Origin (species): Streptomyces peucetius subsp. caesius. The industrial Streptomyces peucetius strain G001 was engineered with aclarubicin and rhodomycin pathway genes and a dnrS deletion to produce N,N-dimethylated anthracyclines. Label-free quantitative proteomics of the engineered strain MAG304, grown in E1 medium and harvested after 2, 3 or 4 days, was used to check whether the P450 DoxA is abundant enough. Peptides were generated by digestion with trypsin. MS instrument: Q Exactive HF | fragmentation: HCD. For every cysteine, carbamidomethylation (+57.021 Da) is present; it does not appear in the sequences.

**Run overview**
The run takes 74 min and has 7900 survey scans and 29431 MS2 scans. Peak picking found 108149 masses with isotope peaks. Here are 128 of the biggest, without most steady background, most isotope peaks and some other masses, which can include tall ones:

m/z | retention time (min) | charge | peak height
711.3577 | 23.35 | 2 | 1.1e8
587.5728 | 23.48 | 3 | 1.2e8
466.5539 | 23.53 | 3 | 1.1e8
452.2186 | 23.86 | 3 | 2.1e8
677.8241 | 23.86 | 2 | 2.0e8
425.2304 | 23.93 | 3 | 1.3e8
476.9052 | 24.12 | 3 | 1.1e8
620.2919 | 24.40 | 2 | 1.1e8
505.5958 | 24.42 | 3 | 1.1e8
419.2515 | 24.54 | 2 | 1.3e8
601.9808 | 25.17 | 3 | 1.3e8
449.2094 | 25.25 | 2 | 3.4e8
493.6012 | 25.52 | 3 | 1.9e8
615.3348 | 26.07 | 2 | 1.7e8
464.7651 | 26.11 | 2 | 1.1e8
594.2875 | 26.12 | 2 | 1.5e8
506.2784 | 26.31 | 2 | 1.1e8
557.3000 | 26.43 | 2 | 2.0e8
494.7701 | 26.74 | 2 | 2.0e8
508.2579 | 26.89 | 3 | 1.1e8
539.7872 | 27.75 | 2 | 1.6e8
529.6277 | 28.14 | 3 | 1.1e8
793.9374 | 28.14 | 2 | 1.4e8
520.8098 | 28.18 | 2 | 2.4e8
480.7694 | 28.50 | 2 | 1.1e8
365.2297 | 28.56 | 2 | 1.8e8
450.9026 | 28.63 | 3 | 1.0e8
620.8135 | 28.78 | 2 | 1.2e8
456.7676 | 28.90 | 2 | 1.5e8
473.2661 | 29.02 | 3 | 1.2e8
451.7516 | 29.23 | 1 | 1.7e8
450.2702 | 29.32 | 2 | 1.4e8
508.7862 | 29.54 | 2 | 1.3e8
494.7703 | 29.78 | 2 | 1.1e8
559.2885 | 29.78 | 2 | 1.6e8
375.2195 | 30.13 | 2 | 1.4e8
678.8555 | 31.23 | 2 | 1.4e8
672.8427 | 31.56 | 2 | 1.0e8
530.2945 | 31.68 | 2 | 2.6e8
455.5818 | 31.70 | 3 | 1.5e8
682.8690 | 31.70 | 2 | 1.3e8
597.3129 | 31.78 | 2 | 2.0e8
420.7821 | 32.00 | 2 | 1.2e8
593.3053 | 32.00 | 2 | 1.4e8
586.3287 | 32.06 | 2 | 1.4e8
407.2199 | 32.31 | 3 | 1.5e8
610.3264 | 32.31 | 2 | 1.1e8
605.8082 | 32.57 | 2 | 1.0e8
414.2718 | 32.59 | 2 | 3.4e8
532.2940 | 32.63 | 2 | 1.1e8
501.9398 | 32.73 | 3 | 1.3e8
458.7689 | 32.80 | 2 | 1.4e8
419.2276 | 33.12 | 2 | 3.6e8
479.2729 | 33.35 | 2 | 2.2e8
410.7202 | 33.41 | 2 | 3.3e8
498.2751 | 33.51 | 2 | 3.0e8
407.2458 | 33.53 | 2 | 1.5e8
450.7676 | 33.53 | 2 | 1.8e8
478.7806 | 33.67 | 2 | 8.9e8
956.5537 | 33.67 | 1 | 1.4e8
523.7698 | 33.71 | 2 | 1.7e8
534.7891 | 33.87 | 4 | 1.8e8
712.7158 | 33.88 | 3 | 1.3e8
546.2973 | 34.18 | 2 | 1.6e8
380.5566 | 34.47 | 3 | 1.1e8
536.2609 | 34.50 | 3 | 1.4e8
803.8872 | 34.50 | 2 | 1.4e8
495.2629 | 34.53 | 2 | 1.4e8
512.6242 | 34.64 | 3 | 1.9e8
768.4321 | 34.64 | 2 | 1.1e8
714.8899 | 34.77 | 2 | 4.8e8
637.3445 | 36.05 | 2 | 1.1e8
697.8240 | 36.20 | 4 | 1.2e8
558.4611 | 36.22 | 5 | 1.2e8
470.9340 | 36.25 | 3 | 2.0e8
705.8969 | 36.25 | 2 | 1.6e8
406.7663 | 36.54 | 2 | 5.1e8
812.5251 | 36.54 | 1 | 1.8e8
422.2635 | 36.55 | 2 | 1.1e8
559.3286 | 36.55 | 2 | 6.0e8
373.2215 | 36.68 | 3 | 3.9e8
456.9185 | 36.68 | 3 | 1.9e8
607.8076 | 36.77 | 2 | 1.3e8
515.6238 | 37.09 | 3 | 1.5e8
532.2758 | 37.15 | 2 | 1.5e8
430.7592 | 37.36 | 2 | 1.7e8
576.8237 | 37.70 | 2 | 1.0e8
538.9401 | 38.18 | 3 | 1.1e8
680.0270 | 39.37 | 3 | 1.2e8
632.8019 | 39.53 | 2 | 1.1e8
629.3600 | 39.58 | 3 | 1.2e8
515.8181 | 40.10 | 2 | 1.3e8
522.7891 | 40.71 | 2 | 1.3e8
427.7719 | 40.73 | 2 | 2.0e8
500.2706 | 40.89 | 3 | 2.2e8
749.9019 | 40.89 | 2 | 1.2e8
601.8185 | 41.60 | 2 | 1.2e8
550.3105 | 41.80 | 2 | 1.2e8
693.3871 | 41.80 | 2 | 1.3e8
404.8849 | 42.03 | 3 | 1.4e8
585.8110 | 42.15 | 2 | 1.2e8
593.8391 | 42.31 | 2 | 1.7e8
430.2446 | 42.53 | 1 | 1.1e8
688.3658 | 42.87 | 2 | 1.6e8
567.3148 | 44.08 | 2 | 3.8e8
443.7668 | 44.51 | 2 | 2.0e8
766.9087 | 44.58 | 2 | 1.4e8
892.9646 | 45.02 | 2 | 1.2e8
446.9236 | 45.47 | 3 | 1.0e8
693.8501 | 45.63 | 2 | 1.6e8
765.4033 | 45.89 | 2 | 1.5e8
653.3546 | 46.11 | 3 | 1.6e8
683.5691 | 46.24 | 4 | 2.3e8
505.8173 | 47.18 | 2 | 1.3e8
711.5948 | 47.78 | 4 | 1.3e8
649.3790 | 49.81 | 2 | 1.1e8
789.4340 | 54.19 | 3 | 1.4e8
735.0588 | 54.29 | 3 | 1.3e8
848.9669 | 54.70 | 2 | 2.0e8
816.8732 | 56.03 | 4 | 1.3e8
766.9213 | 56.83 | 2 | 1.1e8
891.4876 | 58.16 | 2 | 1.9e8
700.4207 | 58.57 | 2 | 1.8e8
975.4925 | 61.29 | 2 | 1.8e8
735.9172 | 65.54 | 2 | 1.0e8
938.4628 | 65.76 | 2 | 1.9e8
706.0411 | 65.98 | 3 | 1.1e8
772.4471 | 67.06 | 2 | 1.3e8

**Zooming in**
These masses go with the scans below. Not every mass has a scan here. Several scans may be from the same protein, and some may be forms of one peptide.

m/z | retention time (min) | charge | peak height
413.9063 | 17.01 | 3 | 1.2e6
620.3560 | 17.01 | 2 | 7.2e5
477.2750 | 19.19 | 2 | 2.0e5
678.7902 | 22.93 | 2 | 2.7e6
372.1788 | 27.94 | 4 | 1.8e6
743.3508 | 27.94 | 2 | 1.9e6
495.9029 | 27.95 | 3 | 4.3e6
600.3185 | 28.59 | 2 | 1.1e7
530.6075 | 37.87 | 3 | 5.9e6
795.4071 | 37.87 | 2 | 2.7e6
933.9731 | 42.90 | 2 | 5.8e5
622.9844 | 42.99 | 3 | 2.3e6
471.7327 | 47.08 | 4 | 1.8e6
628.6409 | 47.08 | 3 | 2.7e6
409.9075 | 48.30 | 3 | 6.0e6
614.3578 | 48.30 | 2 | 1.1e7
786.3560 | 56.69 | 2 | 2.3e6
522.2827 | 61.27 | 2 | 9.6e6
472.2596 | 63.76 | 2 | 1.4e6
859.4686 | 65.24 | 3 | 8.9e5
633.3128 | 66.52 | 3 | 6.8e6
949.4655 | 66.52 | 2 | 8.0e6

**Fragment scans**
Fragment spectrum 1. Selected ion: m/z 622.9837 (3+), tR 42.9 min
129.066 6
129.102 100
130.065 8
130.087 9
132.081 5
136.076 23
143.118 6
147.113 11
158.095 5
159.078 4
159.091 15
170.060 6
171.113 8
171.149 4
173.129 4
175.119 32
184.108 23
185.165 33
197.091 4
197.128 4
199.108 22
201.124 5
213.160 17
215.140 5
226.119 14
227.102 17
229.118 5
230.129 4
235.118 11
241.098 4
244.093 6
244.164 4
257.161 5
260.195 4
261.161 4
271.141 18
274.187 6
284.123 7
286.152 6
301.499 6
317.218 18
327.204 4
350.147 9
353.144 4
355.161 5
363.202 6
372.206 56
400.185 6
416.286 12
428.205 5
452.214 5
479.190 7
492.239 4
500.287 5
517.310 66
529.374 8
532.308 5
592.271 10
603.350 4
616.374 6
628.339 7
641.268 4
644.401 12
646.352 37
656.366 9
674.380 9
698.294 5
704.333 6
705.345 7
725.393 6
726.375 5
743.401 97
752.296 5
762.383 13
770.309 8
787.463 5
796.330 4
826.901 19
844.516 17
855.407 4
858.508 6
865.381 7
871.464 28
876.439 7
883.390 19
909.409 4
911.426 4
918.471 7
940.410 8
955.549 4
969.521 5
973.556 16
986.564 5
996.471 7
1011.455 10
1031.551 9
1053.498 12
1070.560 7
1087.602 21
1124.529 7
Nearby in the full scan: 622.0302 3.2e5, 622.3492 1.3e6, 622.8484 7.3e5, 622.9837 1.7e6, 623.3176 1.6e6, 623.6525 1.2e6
Labelled peaks: {"175.119": "y1", "274.187": "y2", "517.310": "y5", "646.352": "y6", "743.401": "y7", "372.206": "y7++", "871.464": "y9", "641.268": "b6", "770.309": "b7", "883.390": "b8", "996.471": "b9", "1053.498": "b10", "1124.529": "b11", "704.333": "b14++", "158.095": "y1-NH3", "257.161": "y2-NH3", "500.287": "y5-NH3", "628.339": "y6-H2O", "725.393": "y7-H2O", "726.375": "y7-NH3", "363.202": "y7-H2O++", "752.296": "b7-H2O", "865.381": "b8-H2O", "226.119": "int. GAP", "284.123": "int. PEG", "350.147": "int. PHD", "355.161": "int. GAPE", "479.190": "int. PHDE", "592.271": "int. PHDEL"}
Best hit: GSFPHDELIGAPEGSVVR - 99%
Protein: tRNA (adenine(58)-N(1))-methyltransferase TrmI (OGH68_06905, A0ABY6I380)

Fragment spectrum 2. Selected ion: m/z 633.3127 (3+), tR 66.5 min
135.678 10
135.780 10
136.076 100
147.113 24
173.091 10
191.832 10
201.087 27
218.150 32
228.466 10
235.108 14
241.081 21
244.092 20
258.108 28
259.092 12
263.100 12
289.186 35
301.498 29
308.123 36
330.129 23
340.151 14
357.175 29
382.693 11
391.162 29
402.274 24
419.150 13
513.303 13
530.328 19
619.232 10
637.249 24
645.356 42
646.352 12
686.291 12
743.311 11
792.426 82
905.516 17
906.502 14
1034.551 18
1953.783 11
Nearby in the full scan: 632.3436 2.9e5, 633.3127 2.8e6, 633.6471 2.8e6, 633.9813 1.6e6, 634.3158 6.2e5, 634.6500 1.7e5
Labelled peaks: {"147.113": "y1", "218.150": "y2", "289.186": "y3", "402.274": "y4", "530.328": "y5", "645.356": "y6", "792.426": "y7", "905.516": "y8", "1034.551": "y9", "308.123": "b3", "637.249": "b6", "513.303": "y5-NH3", "619.232": "b6-H2O", "173.091": "int. AE-CO", "201.087": "int. AE", "235.108": "int. YA", "241.081": "int. EE-H2O", "244.092": "int. DQ", "258.108": "int. QE", "259.092": "int. EE", "263.100": "int. FD", "330.129": "int. AEE", "357.175": "int. EVQ", "391.162": "int. FDQ", "136.076": "immonium Y"}
Best hit: SGYAEEVQELFDQLAAK - 99%
Protein: Coproheme decarboxylase (chdC, A0ABY6IDR7)

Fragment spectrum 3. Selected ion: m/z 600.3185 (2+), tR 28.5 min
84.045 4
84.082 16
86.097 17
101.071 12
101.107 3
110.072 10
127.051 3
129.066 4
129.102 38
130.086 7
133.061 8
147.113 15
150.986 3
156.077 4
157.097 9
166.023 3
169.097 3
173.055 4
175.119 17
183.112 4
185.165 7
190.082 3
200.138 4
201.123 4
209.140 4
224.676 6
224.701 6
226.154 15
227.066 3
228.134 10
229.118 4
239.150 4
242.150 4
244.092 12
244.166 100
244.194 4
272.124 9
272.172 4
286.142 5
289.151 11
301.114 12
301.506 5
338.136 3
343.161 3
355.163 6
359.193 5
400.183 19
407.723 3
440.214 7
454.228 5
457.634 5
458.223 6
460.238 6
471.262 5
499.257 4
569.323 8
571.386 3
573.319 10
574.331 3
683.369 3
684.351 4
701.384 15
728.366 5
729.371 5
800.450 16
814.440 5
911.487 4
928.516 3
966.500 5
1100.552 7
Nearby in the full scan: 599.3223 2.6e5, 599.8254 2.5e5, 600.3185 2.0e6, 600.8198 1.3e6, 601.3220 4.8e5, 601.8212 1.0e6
Labelled peaks: {"147.113": "y1", "244.166": "y2", "359.193": "y3", "460.238": "y4", "573.319": "y5", "701.384": "y6", "800.450": "y7", "928.516": "y8", "1100.552": "y10", "157.097": "b2", "272.124": "b3", "400.183": "b4", "499.257": "b5", "130.086": "y1-NH3", "226.154": "y2-H2O", "683.369": "y6-H2O", "684.351": "y6-NH3", "911.487": "y8-NH3", "129.102": "a2", "173.055": "int. GD", "200.138": "int. QV-CO", "228.134": "int. QV", "242.150": "int. QL", "244.092": "int. DQ", "301.114": "int. GDQ", "343.161": "int. DQV", "458.223": "int. QLTD", "84.045": "immonium Q-NH3", "84.082": "immonium K-NH3", "86.097": "immonium L/I", "101.071": "immonium Q", "101.107": "immonium K"}
Best hit: VGDQVQLTDPK - 99%
Protein: tRNA (adenine(58)-N(1))-methyltransferase TrmI (OGH68_06905, A0ABY6I380)

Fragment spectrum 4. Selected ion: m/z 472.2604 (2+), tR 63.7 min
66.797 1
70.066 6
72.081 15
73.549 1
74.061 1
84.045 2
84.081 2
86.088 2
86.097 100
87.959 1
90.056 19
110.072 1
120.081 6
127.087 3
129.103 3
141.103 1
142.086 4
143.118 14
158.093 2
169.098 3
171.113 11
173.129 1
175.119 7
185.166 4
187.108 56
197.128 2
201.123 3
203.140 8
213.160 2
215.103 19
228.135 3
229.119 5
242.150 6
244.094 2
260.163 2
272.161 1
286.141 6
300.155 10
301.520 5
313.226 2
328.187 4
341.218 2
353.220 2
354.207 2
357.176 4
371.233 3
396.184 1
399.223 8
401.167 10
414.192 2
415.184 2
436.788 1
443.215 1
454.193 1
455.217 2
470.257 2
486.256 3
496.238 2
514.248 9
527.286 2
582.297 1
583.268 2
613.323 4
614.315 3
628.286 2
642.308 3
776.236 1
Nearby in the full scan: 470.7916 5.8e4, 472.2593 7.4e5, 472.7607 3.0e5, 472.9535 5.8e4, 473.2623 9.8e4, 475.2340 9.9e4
Labelled peaks: {"90.056": "y1", "203.140": "y2", "260.163": "y3", "215.103": "b2", "286.141": "b3", "401.167": "b4", "514.248": "b5", "613.323": "b6", "242.150": "y3-H2O", "496.238": "b5-H2O", "187.108": "a2", "486.256": "a5", "143.118": "int. VA-CO", "171.113": "int. VA", "185.166": "int. LV-CO", "201.123": "int. DL-CO", "213.160": "int. LV", "228.135": "int. VAG", "229.119": "int. DL", "300.155": "int. ADL", "328.187": "int. DLV", "341.218": "int. LVAG", "399.223": "int. VADL", "72.081": "immonium V", "86.097": "immonium L/I"}
Best hit: DVADLVAGLA - 99%
Protein: Coproheme decarboxylase (chdC, A0ABY6IDR7)

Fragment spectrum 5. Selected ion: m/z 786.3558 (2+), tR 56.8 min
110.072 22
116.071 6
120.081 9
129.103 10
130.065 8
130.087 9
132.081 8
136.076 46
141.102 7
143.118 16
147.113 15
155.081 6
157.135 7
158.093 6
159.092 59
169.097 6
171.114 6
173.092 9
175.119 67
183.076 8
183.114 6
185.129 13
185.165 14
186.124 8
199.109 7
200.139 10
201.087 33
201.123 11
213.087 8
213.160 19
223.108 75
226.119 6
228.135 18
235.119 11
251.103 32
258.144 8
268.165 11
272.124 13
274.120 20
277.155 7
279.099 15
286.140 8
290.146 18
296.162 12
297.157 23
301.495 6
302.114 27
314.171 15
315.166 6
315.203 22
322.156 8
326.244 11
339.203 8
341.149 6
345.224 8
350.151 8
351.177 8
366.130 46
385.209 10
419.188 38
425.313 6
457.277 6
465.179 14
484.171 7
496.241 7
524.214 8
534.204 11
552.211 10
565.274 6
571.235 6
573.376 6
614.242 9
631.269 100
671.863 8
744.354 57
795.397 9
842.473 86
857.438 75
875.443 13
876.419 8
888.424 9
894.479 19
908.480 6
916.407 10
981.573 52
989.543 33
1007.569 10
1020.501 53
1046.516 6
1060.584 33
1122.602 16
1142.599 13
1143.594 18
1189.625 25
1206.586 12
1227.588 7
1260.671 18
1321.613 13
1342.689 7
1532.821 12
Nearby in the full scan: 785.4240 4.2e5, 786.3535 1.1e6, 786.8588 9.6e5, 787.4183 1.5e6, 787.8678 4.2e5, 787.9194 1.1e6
Labelled peaks: {"175.119": "y1", "290.146": "y2", "419.188": "y3", "631.269": "y5", "744.354": "y6", "857.438": "y7", "1020.501": "y8", "1206.586": "y9", "1321.613": "y10", "251.103": "b2", "366.130": "b3", "552.211": "b4", "158.093": "y1-NH3", "614.242": "y5-NH3", "534.204": "b4-H2O", "223.108": "a2", "524.214": "a4", "213.087": "int. PD", "274.120": "int. DW-CO", "277.155": "int. YL", "279.099": "int. YD", "302.114": "int. DW", "322.156": "int. WY-CO", "350.151": "int. WY", "465.179": "int. YDW", "136.076": "immonium Y", "159.092": "immonium W"}
Best hit: SYDWYLLPDEDR - 99%
Protein: Coproheme decarboxylase (chdC, A0ABY6IDR7)
Looks chimeric with: NLSIPHISTGDLFR [z=2] - b2 228.135, b3 315.166, y7 795.397, y8 908.480, y10 1142.599

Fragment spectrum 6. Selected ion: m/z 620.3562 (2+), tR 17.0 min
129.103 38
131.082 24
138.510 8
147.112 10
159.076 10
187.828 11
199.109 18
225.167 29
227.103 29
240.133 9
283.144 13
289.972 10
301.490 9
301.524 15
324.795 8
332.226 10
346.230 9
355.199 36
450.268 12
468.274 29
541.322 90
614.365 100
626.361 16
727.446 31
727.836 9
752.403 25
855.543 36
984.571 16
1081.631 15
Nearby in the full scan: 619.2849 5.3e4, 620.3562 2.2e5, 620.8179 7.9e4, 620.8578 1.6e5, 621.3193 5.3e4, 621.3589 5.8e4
Labelled peaks: {"147.112": "y1", "332.226": "y3", "614.365": "y6", "727.446": "y7", "855.543": "y8", "984.571": "y9", "1081.631": "y10", "541.322": "y10++", "159.076": "b2", "626.361": "b6", "129.103": "y1-H2O", "131.082": "a2", "199.109": "int. PE-CO", "227.103": "int. PE", "355.199": "int. PEK"}
Best hit: SAPEKIPNAGKK - 99%
Protein: Coproheme decarboxylase (chdC, A0ABY6IDR7)

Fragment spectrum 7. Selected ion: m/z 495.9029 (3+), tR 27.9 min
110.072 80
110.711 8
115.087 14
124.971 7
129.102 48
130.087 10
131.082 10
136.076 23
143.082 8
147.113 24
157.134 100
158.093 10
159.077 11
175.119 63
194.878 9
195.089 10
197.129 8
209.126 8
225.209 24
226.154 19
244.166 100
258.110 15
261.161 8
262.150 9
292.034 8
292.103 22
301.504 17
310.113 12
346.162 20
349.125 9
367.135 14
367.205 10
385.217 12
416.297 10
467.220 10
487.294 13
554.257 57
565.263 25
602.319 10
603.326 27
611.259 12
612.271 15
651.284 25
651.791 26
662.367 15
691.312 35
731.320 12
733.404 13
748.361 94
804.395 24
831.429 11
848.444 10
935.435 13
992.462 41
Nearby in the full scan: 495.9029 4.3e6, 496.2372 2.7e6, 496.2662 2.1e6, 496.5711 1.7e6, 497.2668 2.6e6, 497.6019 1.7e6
Labelled peaks: {"175.119": "y1", "467.220": "y3", "554.257": "y4", "691.312": "y5", "346.162": "y5++", "804.395": "y6", "935.435": "y7", "992.462": "y8", "565.263": "y9++", "651.284": "y11++", "158.093": "y1-NH3", "157.134": "a2", "195.089": "int. HG", "310.113": "int. GDH", "367.135": "int. GDHG", "110.072": "immonium H", "136.076": "immonium Y", "651.791": "y11++ isotope"}
Best hit: AIGDHGMLHSYER - 99%
Protein: tRNA (adenine(58)-N(1))-methyltransferase TrmI (OGH68_06905, A0ABY6I380)

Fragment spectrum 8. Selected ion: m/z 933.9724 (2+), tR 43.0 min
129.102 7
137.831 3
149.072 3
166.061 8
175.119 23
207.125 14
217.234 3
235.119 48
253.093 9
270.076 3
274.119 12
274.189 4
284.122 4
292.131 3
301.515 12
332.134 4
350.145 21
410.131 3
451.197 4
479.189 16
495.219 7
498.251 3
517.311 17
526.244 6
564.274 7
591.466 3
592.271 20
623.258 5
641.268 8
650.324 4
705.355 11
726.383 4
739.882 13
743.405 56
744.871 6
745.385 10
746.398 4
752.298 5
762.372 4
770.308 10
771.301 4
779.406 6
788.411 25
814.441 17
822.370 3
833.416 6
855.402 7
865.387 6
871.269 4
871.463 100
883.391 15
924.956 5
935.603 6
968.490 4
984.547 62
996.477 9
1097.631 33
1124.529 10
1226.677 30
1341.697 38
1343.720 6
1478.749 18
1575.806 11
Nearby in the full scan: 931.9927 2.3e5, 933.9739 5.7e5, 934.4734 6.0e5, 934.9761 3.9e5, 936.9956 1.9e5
The same neutral mass as scan 1, in a different charge state and at about the same time. Recurring here: that scan's b8, b9, b11, y1, y2, y5, y7 and y9.
Labelled peaks: {"175.119": "y1", "274.189": "y2", "517.311": "y5", "743.405": "y7", "814.441": "y8", "871.463": "y9", "984.547": "y10", "1097.631": "y11", "1226.677": "y12", "1341.697": "y13", "1478.749": "y14", "739.882": "y14++", "1575.806": "y15", "788.411": "y15++", "292.131": "b3", "526.244": "b5", "641.268": "b6", "770.308": "b7", "883.391": "b8", "996.477": "b9", "1124.529": "b11", "726.383": "y7-NH3", "779.406": "y15-H2O++", "274.119": "b3-H2O", "623.258": "b6-H2O", "752.298": "b7-H2O", "865.387": "b8-H2O", "855.402": "a8", "924.956": "parent-H2O++", "207.125": "int. PH-CO", "235.119": "int. PH", "253.093": "int. HD", "284.122": "int. PEG", "350.145": "int. PHD", "479.189": "int. PHDE", "495.219": "int. HDEL", "592.271": "int. PHDEL", "705.355": "int. PHDELI"}
Best hit: GSFPHDELIGAPEGSVVR - 99%
Protein: tRNA (adenine(58)-N(1))-methyltransferase TrmI (OGH68_06905, A0ABY6I380)

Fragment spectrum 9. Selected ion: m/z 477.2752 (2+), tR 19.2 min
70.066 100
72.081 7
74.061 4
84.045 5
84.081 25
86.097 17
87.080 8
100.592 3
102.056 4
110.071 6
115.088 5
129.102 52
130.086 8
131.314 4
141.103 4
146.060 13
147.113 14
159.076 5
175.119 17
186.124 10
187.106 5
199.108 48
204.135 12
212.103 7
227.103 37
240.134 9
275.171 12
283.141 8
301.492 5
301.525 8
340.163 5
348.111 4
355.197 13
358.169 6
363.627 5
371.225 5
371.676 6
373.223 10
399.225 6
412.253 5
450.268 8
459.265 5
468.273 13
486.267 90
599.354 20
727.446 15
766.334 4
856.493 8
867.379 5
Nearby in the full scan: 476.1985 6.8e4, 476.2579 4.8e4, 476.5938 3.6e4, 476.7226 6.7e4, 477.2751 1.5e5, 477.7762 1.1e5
Labelled peaks: {"147.113": "y1", "204.135": "y2", "275.171": "y3", "486.267": "y5", "599.354": "y6", "727.446": "y7", "856.493": "y8", "227.103": "b2", "355.197": "b3", "129.102": "y1-H2O", "130.086": "y1-NH3", "186.124": "y2-H2O", "187.106": "y2-NH3", "450.268": "b4-H2O", "199.108": "a2", "212.103": "int. PN", "283.141": "int. PNA", "340.163": "int. PNAG", "70.066": "immonium P", "84.045": "immonium E-H2O", "84.081": "immonium K-NH3", "86.097": "immonium L/I", "102.056": "immonium E"}
Best hit: PEKIPNAGK - 99%
Protein: Coproheme decarboxylase (chdC, A0ABY6IDR7)

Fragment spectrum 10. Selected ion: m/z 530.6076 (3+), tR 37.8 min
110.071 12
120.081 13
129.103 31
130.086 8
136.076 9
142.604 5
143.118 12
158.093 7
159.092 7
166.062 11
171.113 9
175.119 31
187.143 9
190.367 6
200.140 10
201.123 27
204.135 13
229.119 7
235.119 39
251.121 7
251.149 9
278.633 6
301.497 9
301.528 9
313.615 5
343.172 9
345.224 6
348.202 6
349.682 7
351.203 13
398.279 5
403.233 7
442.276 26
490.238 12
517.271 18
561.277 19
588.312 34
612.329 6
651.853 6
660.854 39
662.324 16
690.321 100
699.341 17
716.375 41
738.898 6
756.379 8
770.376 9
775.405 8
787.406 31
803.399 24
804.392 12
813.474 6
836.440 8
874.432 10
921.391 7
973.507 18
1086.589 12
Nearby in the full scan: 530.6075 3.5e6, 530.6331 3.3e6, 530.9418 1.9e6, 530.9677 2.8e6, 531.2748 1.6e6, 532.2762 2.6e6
Labelled peaks: {"175.119": "y1", "403.233": "y3", "517.271": "y4", "588.312": "y5", "716.375": "y6", "787.406": "y7", "343.172": "b3", "490.238": "b4", "561.277": "b5", "690.321": "b6", "803.399": "b7", "874.432": "b8", "158.093": "y1-NH3", "699.341": "y6-NH3", "349.682": "y6-H2O++", "770.376": "y7-NH3", "662.324": "a6", "775.405": "a7", "201.123": "int. VE-CO", "229.119": "int. VE", "120.081": "immonium F"}
Best hit: RADFAEIAQANVER - 99%
Protein: tRNA (adenine(58)-N(1))-methyltransferase TrmI (OGH68_06905, A0ABY6I380)

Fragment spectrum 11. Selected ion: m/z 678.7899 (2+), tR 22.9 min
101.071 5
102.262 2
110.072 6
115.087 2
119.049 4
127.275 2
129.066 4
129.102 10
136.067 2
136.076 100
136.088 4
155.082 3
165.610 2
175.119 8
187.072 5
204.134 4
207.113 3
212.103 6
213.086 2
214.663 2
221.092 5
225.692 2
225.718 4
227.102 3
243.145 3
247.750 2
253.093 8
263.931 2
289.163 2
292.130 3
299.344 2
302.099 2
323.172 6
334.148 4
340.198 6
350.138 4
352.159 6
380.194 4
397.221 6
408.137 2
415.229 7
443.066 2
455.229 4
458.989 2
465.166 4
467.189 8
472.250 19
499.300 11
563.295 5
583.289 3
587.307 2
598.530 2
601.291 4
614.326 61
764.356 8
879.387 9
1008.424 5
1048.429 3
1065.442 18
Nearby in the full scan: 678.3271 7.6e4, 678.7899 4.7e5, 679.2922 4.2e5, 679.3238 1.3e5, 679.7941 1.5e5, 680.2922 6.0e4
Labelled peaks: {"204.134": "y2", "415.229": "y4", "472.250": "y5", "601.291": "y6", "764.356": "y7", "879.387": "y8", "1008.424": "y9", "1065.442": "y10", "129.066": "b2", "292.130": "b3", "397.221": "y4-H2O", "455.229": "y5-NH3", "583.289": "y6-H2O", "1048.429": "y10-NH3", "101.071": "a2", "155.082": "int. GP", "187.072": "int. GE", "212.103": "int. PN", "221.092": "int. YG", "243.145": "int. NK", "302.099": "int. GED", "340.198": "int. PNK", "408.137": "int. EDY", "136.076": "immonium Y"}
Best hit: GAYGEDYEGPNKG - 99%
Protein: tRNA (adenine(58)-N(1))-methyltransferase TrmI (OGH68_06905, A0ABY6I380)

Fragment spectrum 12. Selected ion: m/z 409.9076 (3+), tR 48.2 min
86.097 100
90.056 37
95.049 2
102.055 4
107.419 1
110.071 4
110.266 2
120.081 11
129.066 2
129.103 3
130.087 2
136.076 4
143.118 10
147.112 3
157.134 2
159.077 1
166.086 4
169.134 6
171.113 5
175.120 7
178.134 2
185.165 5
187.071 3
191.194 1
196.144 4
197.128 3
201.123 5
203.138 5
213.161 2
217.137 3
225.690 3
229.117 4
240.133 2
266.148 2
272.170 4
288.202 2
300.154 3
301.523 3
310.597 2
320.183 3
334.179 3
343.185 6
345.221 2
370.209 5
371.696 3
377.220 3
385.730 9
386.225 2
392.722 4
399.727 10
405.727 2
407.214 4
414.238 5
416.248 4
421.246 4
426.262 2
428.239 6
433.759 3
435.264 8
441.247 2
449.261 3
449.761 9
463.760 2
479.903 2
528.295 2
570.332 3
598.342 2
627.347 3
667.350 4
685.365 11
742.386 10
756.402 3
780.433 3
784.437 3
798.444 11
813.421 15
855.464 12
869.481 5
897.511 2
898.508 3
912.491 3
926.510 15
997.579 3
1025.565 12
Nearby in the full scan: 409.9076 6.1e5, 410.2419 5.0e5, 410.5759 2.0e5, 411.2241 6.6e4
Against scan 4, this peptide measures about 284.19 Da heavier. The peaks in common include scan 4's y1 and y2. Moved by the same mass: scan 4's b3 to 570.332 (b5 here), b4 to 685.365 (b6 here), b5 to 798.444 (b7 here), b6 to 897.511 (b8 here).
Labelled peaks: {"90.056": "y1", "203.138": "y2", "570.332": "b5", "685.365": "b6", "343.185": "b6++", "798.444": "b7", "399.727": "b7++", "897.511": "b8", "449.261": "b8++", "1025.565": "b10", "667.350": "b6-H2O", "334.179": "b6-H2O++", "780.433": "b7-H2O", "997.579": "a10", "129.066": "int. AG", "143.118": "int. VA-CO", "159.077": "int. AD-CO", "171.113": "int. VA", "185.165": "int. LV-CO", "187.071": "int. AD", "201.123": "int. DL-CO", "213.161": "int. LV", "229.117": "int. DL", "300.154": "int. ADL", "86.097": "immonium L/I"}
Best hit: RKDVADLVAGLA - 99%
Protein: Coproheme decarboxylase (chdC, A0ABY6IDR7)

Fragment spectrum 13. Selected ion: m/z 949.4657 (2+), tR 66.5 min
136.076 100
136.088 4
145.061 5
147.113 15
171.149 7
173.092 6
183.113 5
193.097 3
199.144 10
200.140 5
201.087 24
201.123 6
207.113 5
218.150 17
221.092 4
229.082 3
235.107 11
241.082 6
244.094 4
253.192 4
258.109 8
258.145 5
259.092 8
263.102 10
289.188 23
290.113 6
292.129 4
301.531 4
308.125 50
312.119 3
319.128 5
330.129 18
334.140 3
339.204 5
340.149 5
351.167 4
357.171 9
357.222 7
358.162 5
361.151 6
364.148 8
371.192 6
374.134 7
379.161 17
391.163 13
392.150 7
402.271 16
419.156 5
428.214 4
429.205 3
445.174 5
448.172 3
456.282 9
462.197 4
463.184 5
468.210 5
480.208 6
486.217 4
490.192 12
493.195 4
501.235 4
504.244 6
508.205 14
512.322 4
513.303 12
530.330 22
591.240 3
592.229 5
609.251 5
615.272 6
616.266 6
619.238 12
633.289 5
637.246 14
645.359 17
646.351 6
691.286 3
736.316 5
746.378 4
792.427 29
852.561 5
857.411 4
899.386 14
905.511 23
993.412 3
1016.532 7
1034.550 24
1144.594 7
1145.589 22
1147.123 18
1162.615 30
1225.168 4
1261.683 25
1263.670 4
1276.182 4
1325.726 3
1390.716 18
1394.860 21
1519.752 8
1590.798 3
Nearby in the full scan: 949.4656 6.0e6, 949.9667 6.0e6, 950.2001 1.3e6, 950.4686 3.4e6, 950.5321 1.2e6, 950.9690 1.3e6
The same neutral mass as scan 2, in a different charge state and at about the same time. Shared peaks include that scan's y2, y3, y4, y5, y6, y7, y8 and y9.
Labelled peaks: {"147.113": "y1", "218.150": "y2", "289.188": "y3", "402.271": "y4", "530.330": "y5", "645.359": "y6", "792.427": "y7", "905.511": "y8", "1034.550": "y9", "1162.615": "y10", "1261.683": "y11", "1390.716": "y12", "1519.752": "y13", "1590.798": "y14", "145.061": "b2", "308.125": "b3", "379.161": "b4", "508.205": "b5", "637.246": "b6", "736.316": "b7", "993.412": "b9", "200.140": "y2-H2O", "201.123": "y2-NH3", "513.303": "y5-NH3", "1016.532": "y9-H2O", "1144.594": "y10-H2O", "1145.589": "y10-NH3", "290.113": "b3-H2O", "361.151": "b4-H2O", "490.192": "b5-H2O", "619.238": "b6-H2O", "351.167": "a4", "480.208": "a5", "609.251": "a6", "173.092": "int. AE-CO", "193.097": "int. GY-CO", "201.087": "int. AE", "207.113": "int. YA-CO", "221.092": "int. GY", "235.107": "int. YA", "241.082": "int. EE-H2O", "244.094": "int. DQ", "258.109": "int. QE", "259.092": "int. EE", "263.102": "int. FD", "292.129": "int. GYA", "312.119": "int. AEE-H2O", "330.129": "int. AEE", "340.149": "int. EEV-H2O", "358.162": "int. EEV", "364.148": "int. YAE", "371.192": "int. QEL", "391.163": "int. FDQ", "428.214": "int. DQLA", "486.217": "int. EEVQ", "493.195": "int. YAEE", "504.244": "int. LFDQ", "136.076": "immonium Y"}
Best hit: SGYAEEVQELFDQLAAK - 99%
Protein: Coproheme decarboxylase (chdC, A0ABY6IDR7)

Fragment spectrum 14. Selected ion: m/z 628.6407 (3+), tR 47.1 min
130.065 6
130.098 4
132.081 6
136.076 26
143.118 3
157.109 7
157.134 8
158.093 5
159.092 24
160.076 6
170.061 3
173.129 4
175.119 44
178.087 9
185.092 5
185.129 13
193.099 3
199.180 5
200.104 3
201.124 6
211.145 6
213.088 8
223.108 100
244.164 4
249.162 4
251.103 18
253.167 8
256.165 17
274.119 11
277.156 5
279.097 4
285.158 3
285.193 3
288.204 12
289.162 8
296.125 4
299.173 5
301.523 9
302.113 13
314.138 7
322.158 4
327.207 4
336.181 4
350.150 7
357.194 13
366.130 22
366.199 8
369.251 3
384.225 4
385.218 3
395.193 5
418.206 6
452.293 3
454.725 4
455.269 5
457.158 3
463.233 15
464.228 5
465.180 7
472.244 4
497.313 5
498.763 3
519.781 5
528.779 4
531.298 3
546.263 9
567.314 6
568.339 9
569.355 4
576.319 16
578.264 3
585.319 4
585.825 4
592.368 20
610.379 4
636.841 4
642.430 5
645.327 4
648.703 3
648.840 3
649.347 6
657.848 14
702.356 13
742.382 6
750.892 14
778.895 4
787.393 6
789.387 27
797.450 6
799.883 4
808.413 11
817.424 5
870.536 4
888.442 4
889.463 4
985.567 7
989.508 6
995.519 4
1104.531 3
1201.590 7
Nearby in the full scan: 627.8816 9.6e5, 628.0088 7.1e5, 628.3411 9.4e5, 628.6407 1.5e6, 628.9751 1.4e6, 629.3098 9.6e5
Against scan 5, this peptide measures about 312.20 Da heavier. The peaks in common include that scan's b2, b3 and y1.
Labelled peaks: {"175.119": "y1", "244.164": "y3++", "366.199": "y5++", "472.244": "y7++", "528.779": "y8++", "585.319": "y9++", "251.103": "b2", "366.130": "b3", "157.109": "y1-H2O", "158.093": "y1-NH3", "357.194": "y5-H2O++", "463.233": "y7-H2O++", "519.781": "y8-H2O++", "576.319": "y9-H2O++", "657.848": "y10-H2O++", "750.892": "y11-H2O++", "223.108": "a2", "185.092": "int. PD-CO", "211.145": "int. LP", "213.088": "int. PD", "249.162": "int. YL-CO", "274.119": "int. DW-CO", "277.156": "int. YL", "279.097": "int. YD", "302.113": "int. DW", "322.158": "int. WY-CO", "350.150": "int. WY", "457.158": "int. PDED", "465.180": "int. YDW", "578.264": "int. DWYL", "136.076": "immonium Y", "159.092": "immonium W", "585.825": "y9++ isotope"}
Best hit: SYDWYLLPDEDRRR - 99%
Protein: Coproheme decarboxylase (chdC, A0ABY6IDR7)

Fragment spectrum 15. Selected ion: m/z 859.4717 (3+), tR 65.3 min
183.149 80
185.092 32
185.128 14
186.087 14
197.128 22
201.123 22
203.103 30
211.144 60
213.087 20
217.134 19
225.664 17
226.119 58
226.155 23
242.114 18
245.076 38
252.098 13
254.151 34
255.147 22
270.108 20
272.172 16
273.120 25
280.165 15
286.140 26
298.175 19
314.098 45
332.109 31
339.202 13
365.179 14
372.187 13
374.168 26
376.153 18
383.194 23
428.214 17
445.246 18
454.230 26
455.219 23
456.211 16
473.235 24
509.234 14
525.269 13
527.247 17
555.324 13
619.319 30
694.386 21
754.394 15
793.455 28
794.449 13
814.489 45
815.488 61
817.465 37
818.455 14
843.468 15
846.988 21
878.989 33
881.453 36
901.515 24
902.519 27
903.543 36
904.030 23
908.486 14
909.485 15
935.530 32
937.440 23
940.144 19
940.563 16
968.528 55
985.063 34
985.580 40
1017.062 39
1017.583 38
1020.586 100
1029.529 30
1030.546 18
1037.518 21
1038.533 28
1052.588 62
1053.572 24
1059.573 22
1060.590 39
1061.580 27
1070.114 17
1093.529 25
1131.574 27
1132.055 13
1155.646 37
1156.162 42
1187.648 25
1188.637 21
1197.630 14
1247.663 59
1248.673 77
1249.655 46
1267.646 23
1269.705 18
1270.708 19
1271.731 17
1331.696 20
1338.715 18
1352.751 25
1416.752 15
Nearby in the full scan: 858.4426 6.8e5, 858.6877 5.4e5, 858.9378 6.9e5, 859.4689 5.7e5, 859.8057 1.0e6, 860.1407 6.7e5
Labelled peaks: {"272.172": "y2", "619.319": "y5", "881.453": "y7", "1093.529": "y9", "1416.752": "y12", "843.468": "y14++", "878.989": "y15++", "935.530": "y16++", "1017.062": "y17++", "1052.588": "y18++", "1187.648": "y21++", "203.103": "b2", "374.168": "b4", "473.235": "b5", "255.147": "y2-NH3", "555.324": "y5-CH4SO", "1029.529": "y9-CH4SO", "846.988": "y15-CH4SO++", "985.063": "y17-CH4SO++", "1020.586": "y18-CH4SO++", "1155.646": "y21-CH4SO++", "185.092": "b2-H2O", "242.114": "b3-H2O", "455.219": "b5-H2O", "456.211": "b5-NH3", "527.247": "b6-NH3", "1352.751": "b13-H2O", "273.120": "int. TGN", "372.187": "int. TGNV"}
Best hit: TTGNVAYLALRPLLPDYVLSM(ox)PR - 99%
Protein: tRNA (adenine(58)-N(1))-methyltransferase TrmI (OGH68_06905, A0ABY6I380)
Looks chimeric with: AVDESIPQPERDVDKPFLM(ox)PIEDVFTITGR [z=4] - b3 286.140, y6 694.386, y7 793.455, y8 908.486, y9 1037.518, y11 1247.663

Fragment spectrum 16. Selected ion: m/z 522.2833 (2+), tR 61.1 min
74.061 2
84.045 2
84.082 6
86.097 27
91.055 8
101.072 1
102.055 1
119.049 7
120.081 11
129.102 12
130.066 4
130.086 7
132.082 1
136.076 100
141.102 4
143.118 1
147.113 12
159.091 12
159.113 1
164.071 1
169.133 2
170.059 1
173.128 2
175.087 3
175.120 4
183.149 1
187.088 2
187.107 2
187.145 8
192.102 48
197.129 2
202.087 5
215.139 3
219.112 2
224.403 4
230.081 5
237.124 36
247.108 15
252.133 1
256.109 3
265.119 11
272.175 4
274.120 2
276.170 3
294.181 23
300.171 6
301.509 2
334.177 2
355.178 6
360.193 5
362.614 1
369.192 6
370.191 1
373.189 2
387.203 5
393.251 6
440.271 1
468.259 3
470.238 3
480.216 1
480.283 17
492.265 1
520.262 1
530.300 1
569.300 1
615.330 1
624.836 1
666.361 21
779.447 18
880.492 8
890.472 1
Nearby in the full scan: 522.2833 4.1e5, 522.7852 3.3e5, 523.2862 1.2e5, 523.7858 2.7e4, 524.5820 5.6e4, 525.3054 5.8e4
Labelled peaks: {"147.113": "y1", "294.181": "y2", "393.251": "y3", "480.283": "y4", "666.361": "y5", "779.447": "y6", "880.492": "y7", "265.119": "b2", "129.102": "y1-H2O", "130.086": "y1-NH3", "276.170": "y2-H2O", "247.108": "b2-H2O", "360.193": "b3-H2O", "237.124": "a2", "159.113": "int. SV-CO", "187.107": "int. SV", "187.145": "int. TL-CO", "197.129": "int. TL-H2O", "215.139": "int. TL", "256.109": "int. WS-H2O", "272.175": "int. LW-CO", "274.120": "int. WS", "300.171": "int. LW", "334.177": "int. SVF", "355.178": "int. WSV-H2O", "369.192": "int. LWS-H2O", "373.189": "int. WSV", "387.203": "int. LWS", "74.061": "immonium T", "84.082": "immonium K-NH3", "86.097": "immonium L/I", "120.081": "immonium F", "136.076": "immonium Y", "159.091": "immonium W"}
Best hit: YTLWSVFK - 99%
Protein: Coproheme decarboxylase (chdC, A0ABY6IDR7)

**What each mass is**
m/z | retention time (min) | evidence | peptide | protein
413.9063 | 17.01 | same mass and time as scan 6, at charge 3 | SAPEKIPNAGKK | chdC
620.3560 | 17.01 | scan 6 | SAPEKIPNAGKK | chdC
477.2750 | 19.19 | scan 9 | PEKIPNAGK | chdC
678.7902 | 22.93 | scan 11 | GAYGEDYEGPNKG | tRNA (adenine(58)-N(1))-methyltransferase TrmI (A0ABY6I380)
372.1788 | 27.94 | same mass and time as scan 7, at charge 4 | AIGDHGMLHSYER | tRNA (adenine(58)-N(1))-methyltransferase TrmI (A0ABY6I380)
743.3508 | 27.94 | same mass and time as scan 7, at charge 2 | AIGDHGMLHSYER | tRNA (adenine(58)-N(1))-methyltransferase TrmI (A0ABY6I380)
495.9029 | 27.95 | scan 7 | AIGDHGMLHSYER | tRNA (adenine(58)-N(1))-methyltransferase TrmI (A0ABY6I380)
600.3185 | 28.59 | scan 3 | VGDQVQLTDPK | tRNA (adenine(58)-N(1))-methyltransferase TrmI (A0ABY6I380)
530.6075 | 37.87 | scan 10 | RADFAEIAQANVER | tRNA (adenine(58)-N(1))-methyltransferase TrmI (A0ABY6I380)
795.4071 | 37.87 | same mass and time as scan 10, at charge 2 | RADFAEIAQANVER | tRNA (adenine(58)-N(1))-methyltransferase TrmI (A0ABY6I380)
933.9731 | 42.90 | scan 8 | GSFPHDELIGAPEGSVVR | tRNA (adenine(58)-N(1))-methyltransferase TrmI (A0ABY6I380)
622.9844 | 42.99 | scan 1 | GSFPHDELIGAPEGSVVR | tRNA (adenine(58)-N(1))-methyltransferase TrmI (A0ABY6I380)
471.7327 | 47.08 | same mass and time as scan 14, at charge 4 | SYDWYLLPDEDRRR | chdC
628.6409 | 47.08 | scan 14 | SYDWYLLPDEDRRR | chdC
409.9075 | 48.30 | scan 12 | RKDVADLVAGLA | chdC
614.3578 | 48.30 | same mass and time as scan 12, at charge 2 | RKDVADLVAGLA | chdC
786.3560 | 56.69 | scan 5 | SYDWYLLPDEDR | chdC
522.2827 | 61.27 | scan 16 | YTLWSVFK | chdC
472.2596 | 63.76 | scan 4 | DVADLVAGLA | chdC
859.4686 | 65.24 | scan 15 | TTGNVAYLALRPLLPDYVLSM(ox)PR | tRNA (adenine(58)-N(1))-methyltransferase TrmI (A0ABY6I380)
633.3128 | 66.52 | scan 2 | SGYAEEVQELFDQLAAK | chdC
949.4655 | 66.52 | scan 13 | SGYAEEVQELFDQLAAK | chdC

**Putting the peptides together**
- Scans 1, 3, 7, 8, 10, 11 and 15: 6 peptides of tRNA (adenine(58)-N(1))-methyltransferase TrmI (OGH68_06905, A0ABY6I380). These scans cover residues 16-26, 45-85, 127-153 and 283-295 of its 295 residues.
- Scans 2, 4, 5, 6, 9, 12, 13, 14 and 16: 8 peptides of Coproheme decarboxylase (chdC, A0ABY6IDR7). These scans cover residues 2-13, 23-30, 40-56, 144-157 and 226-237 of its 237 residues.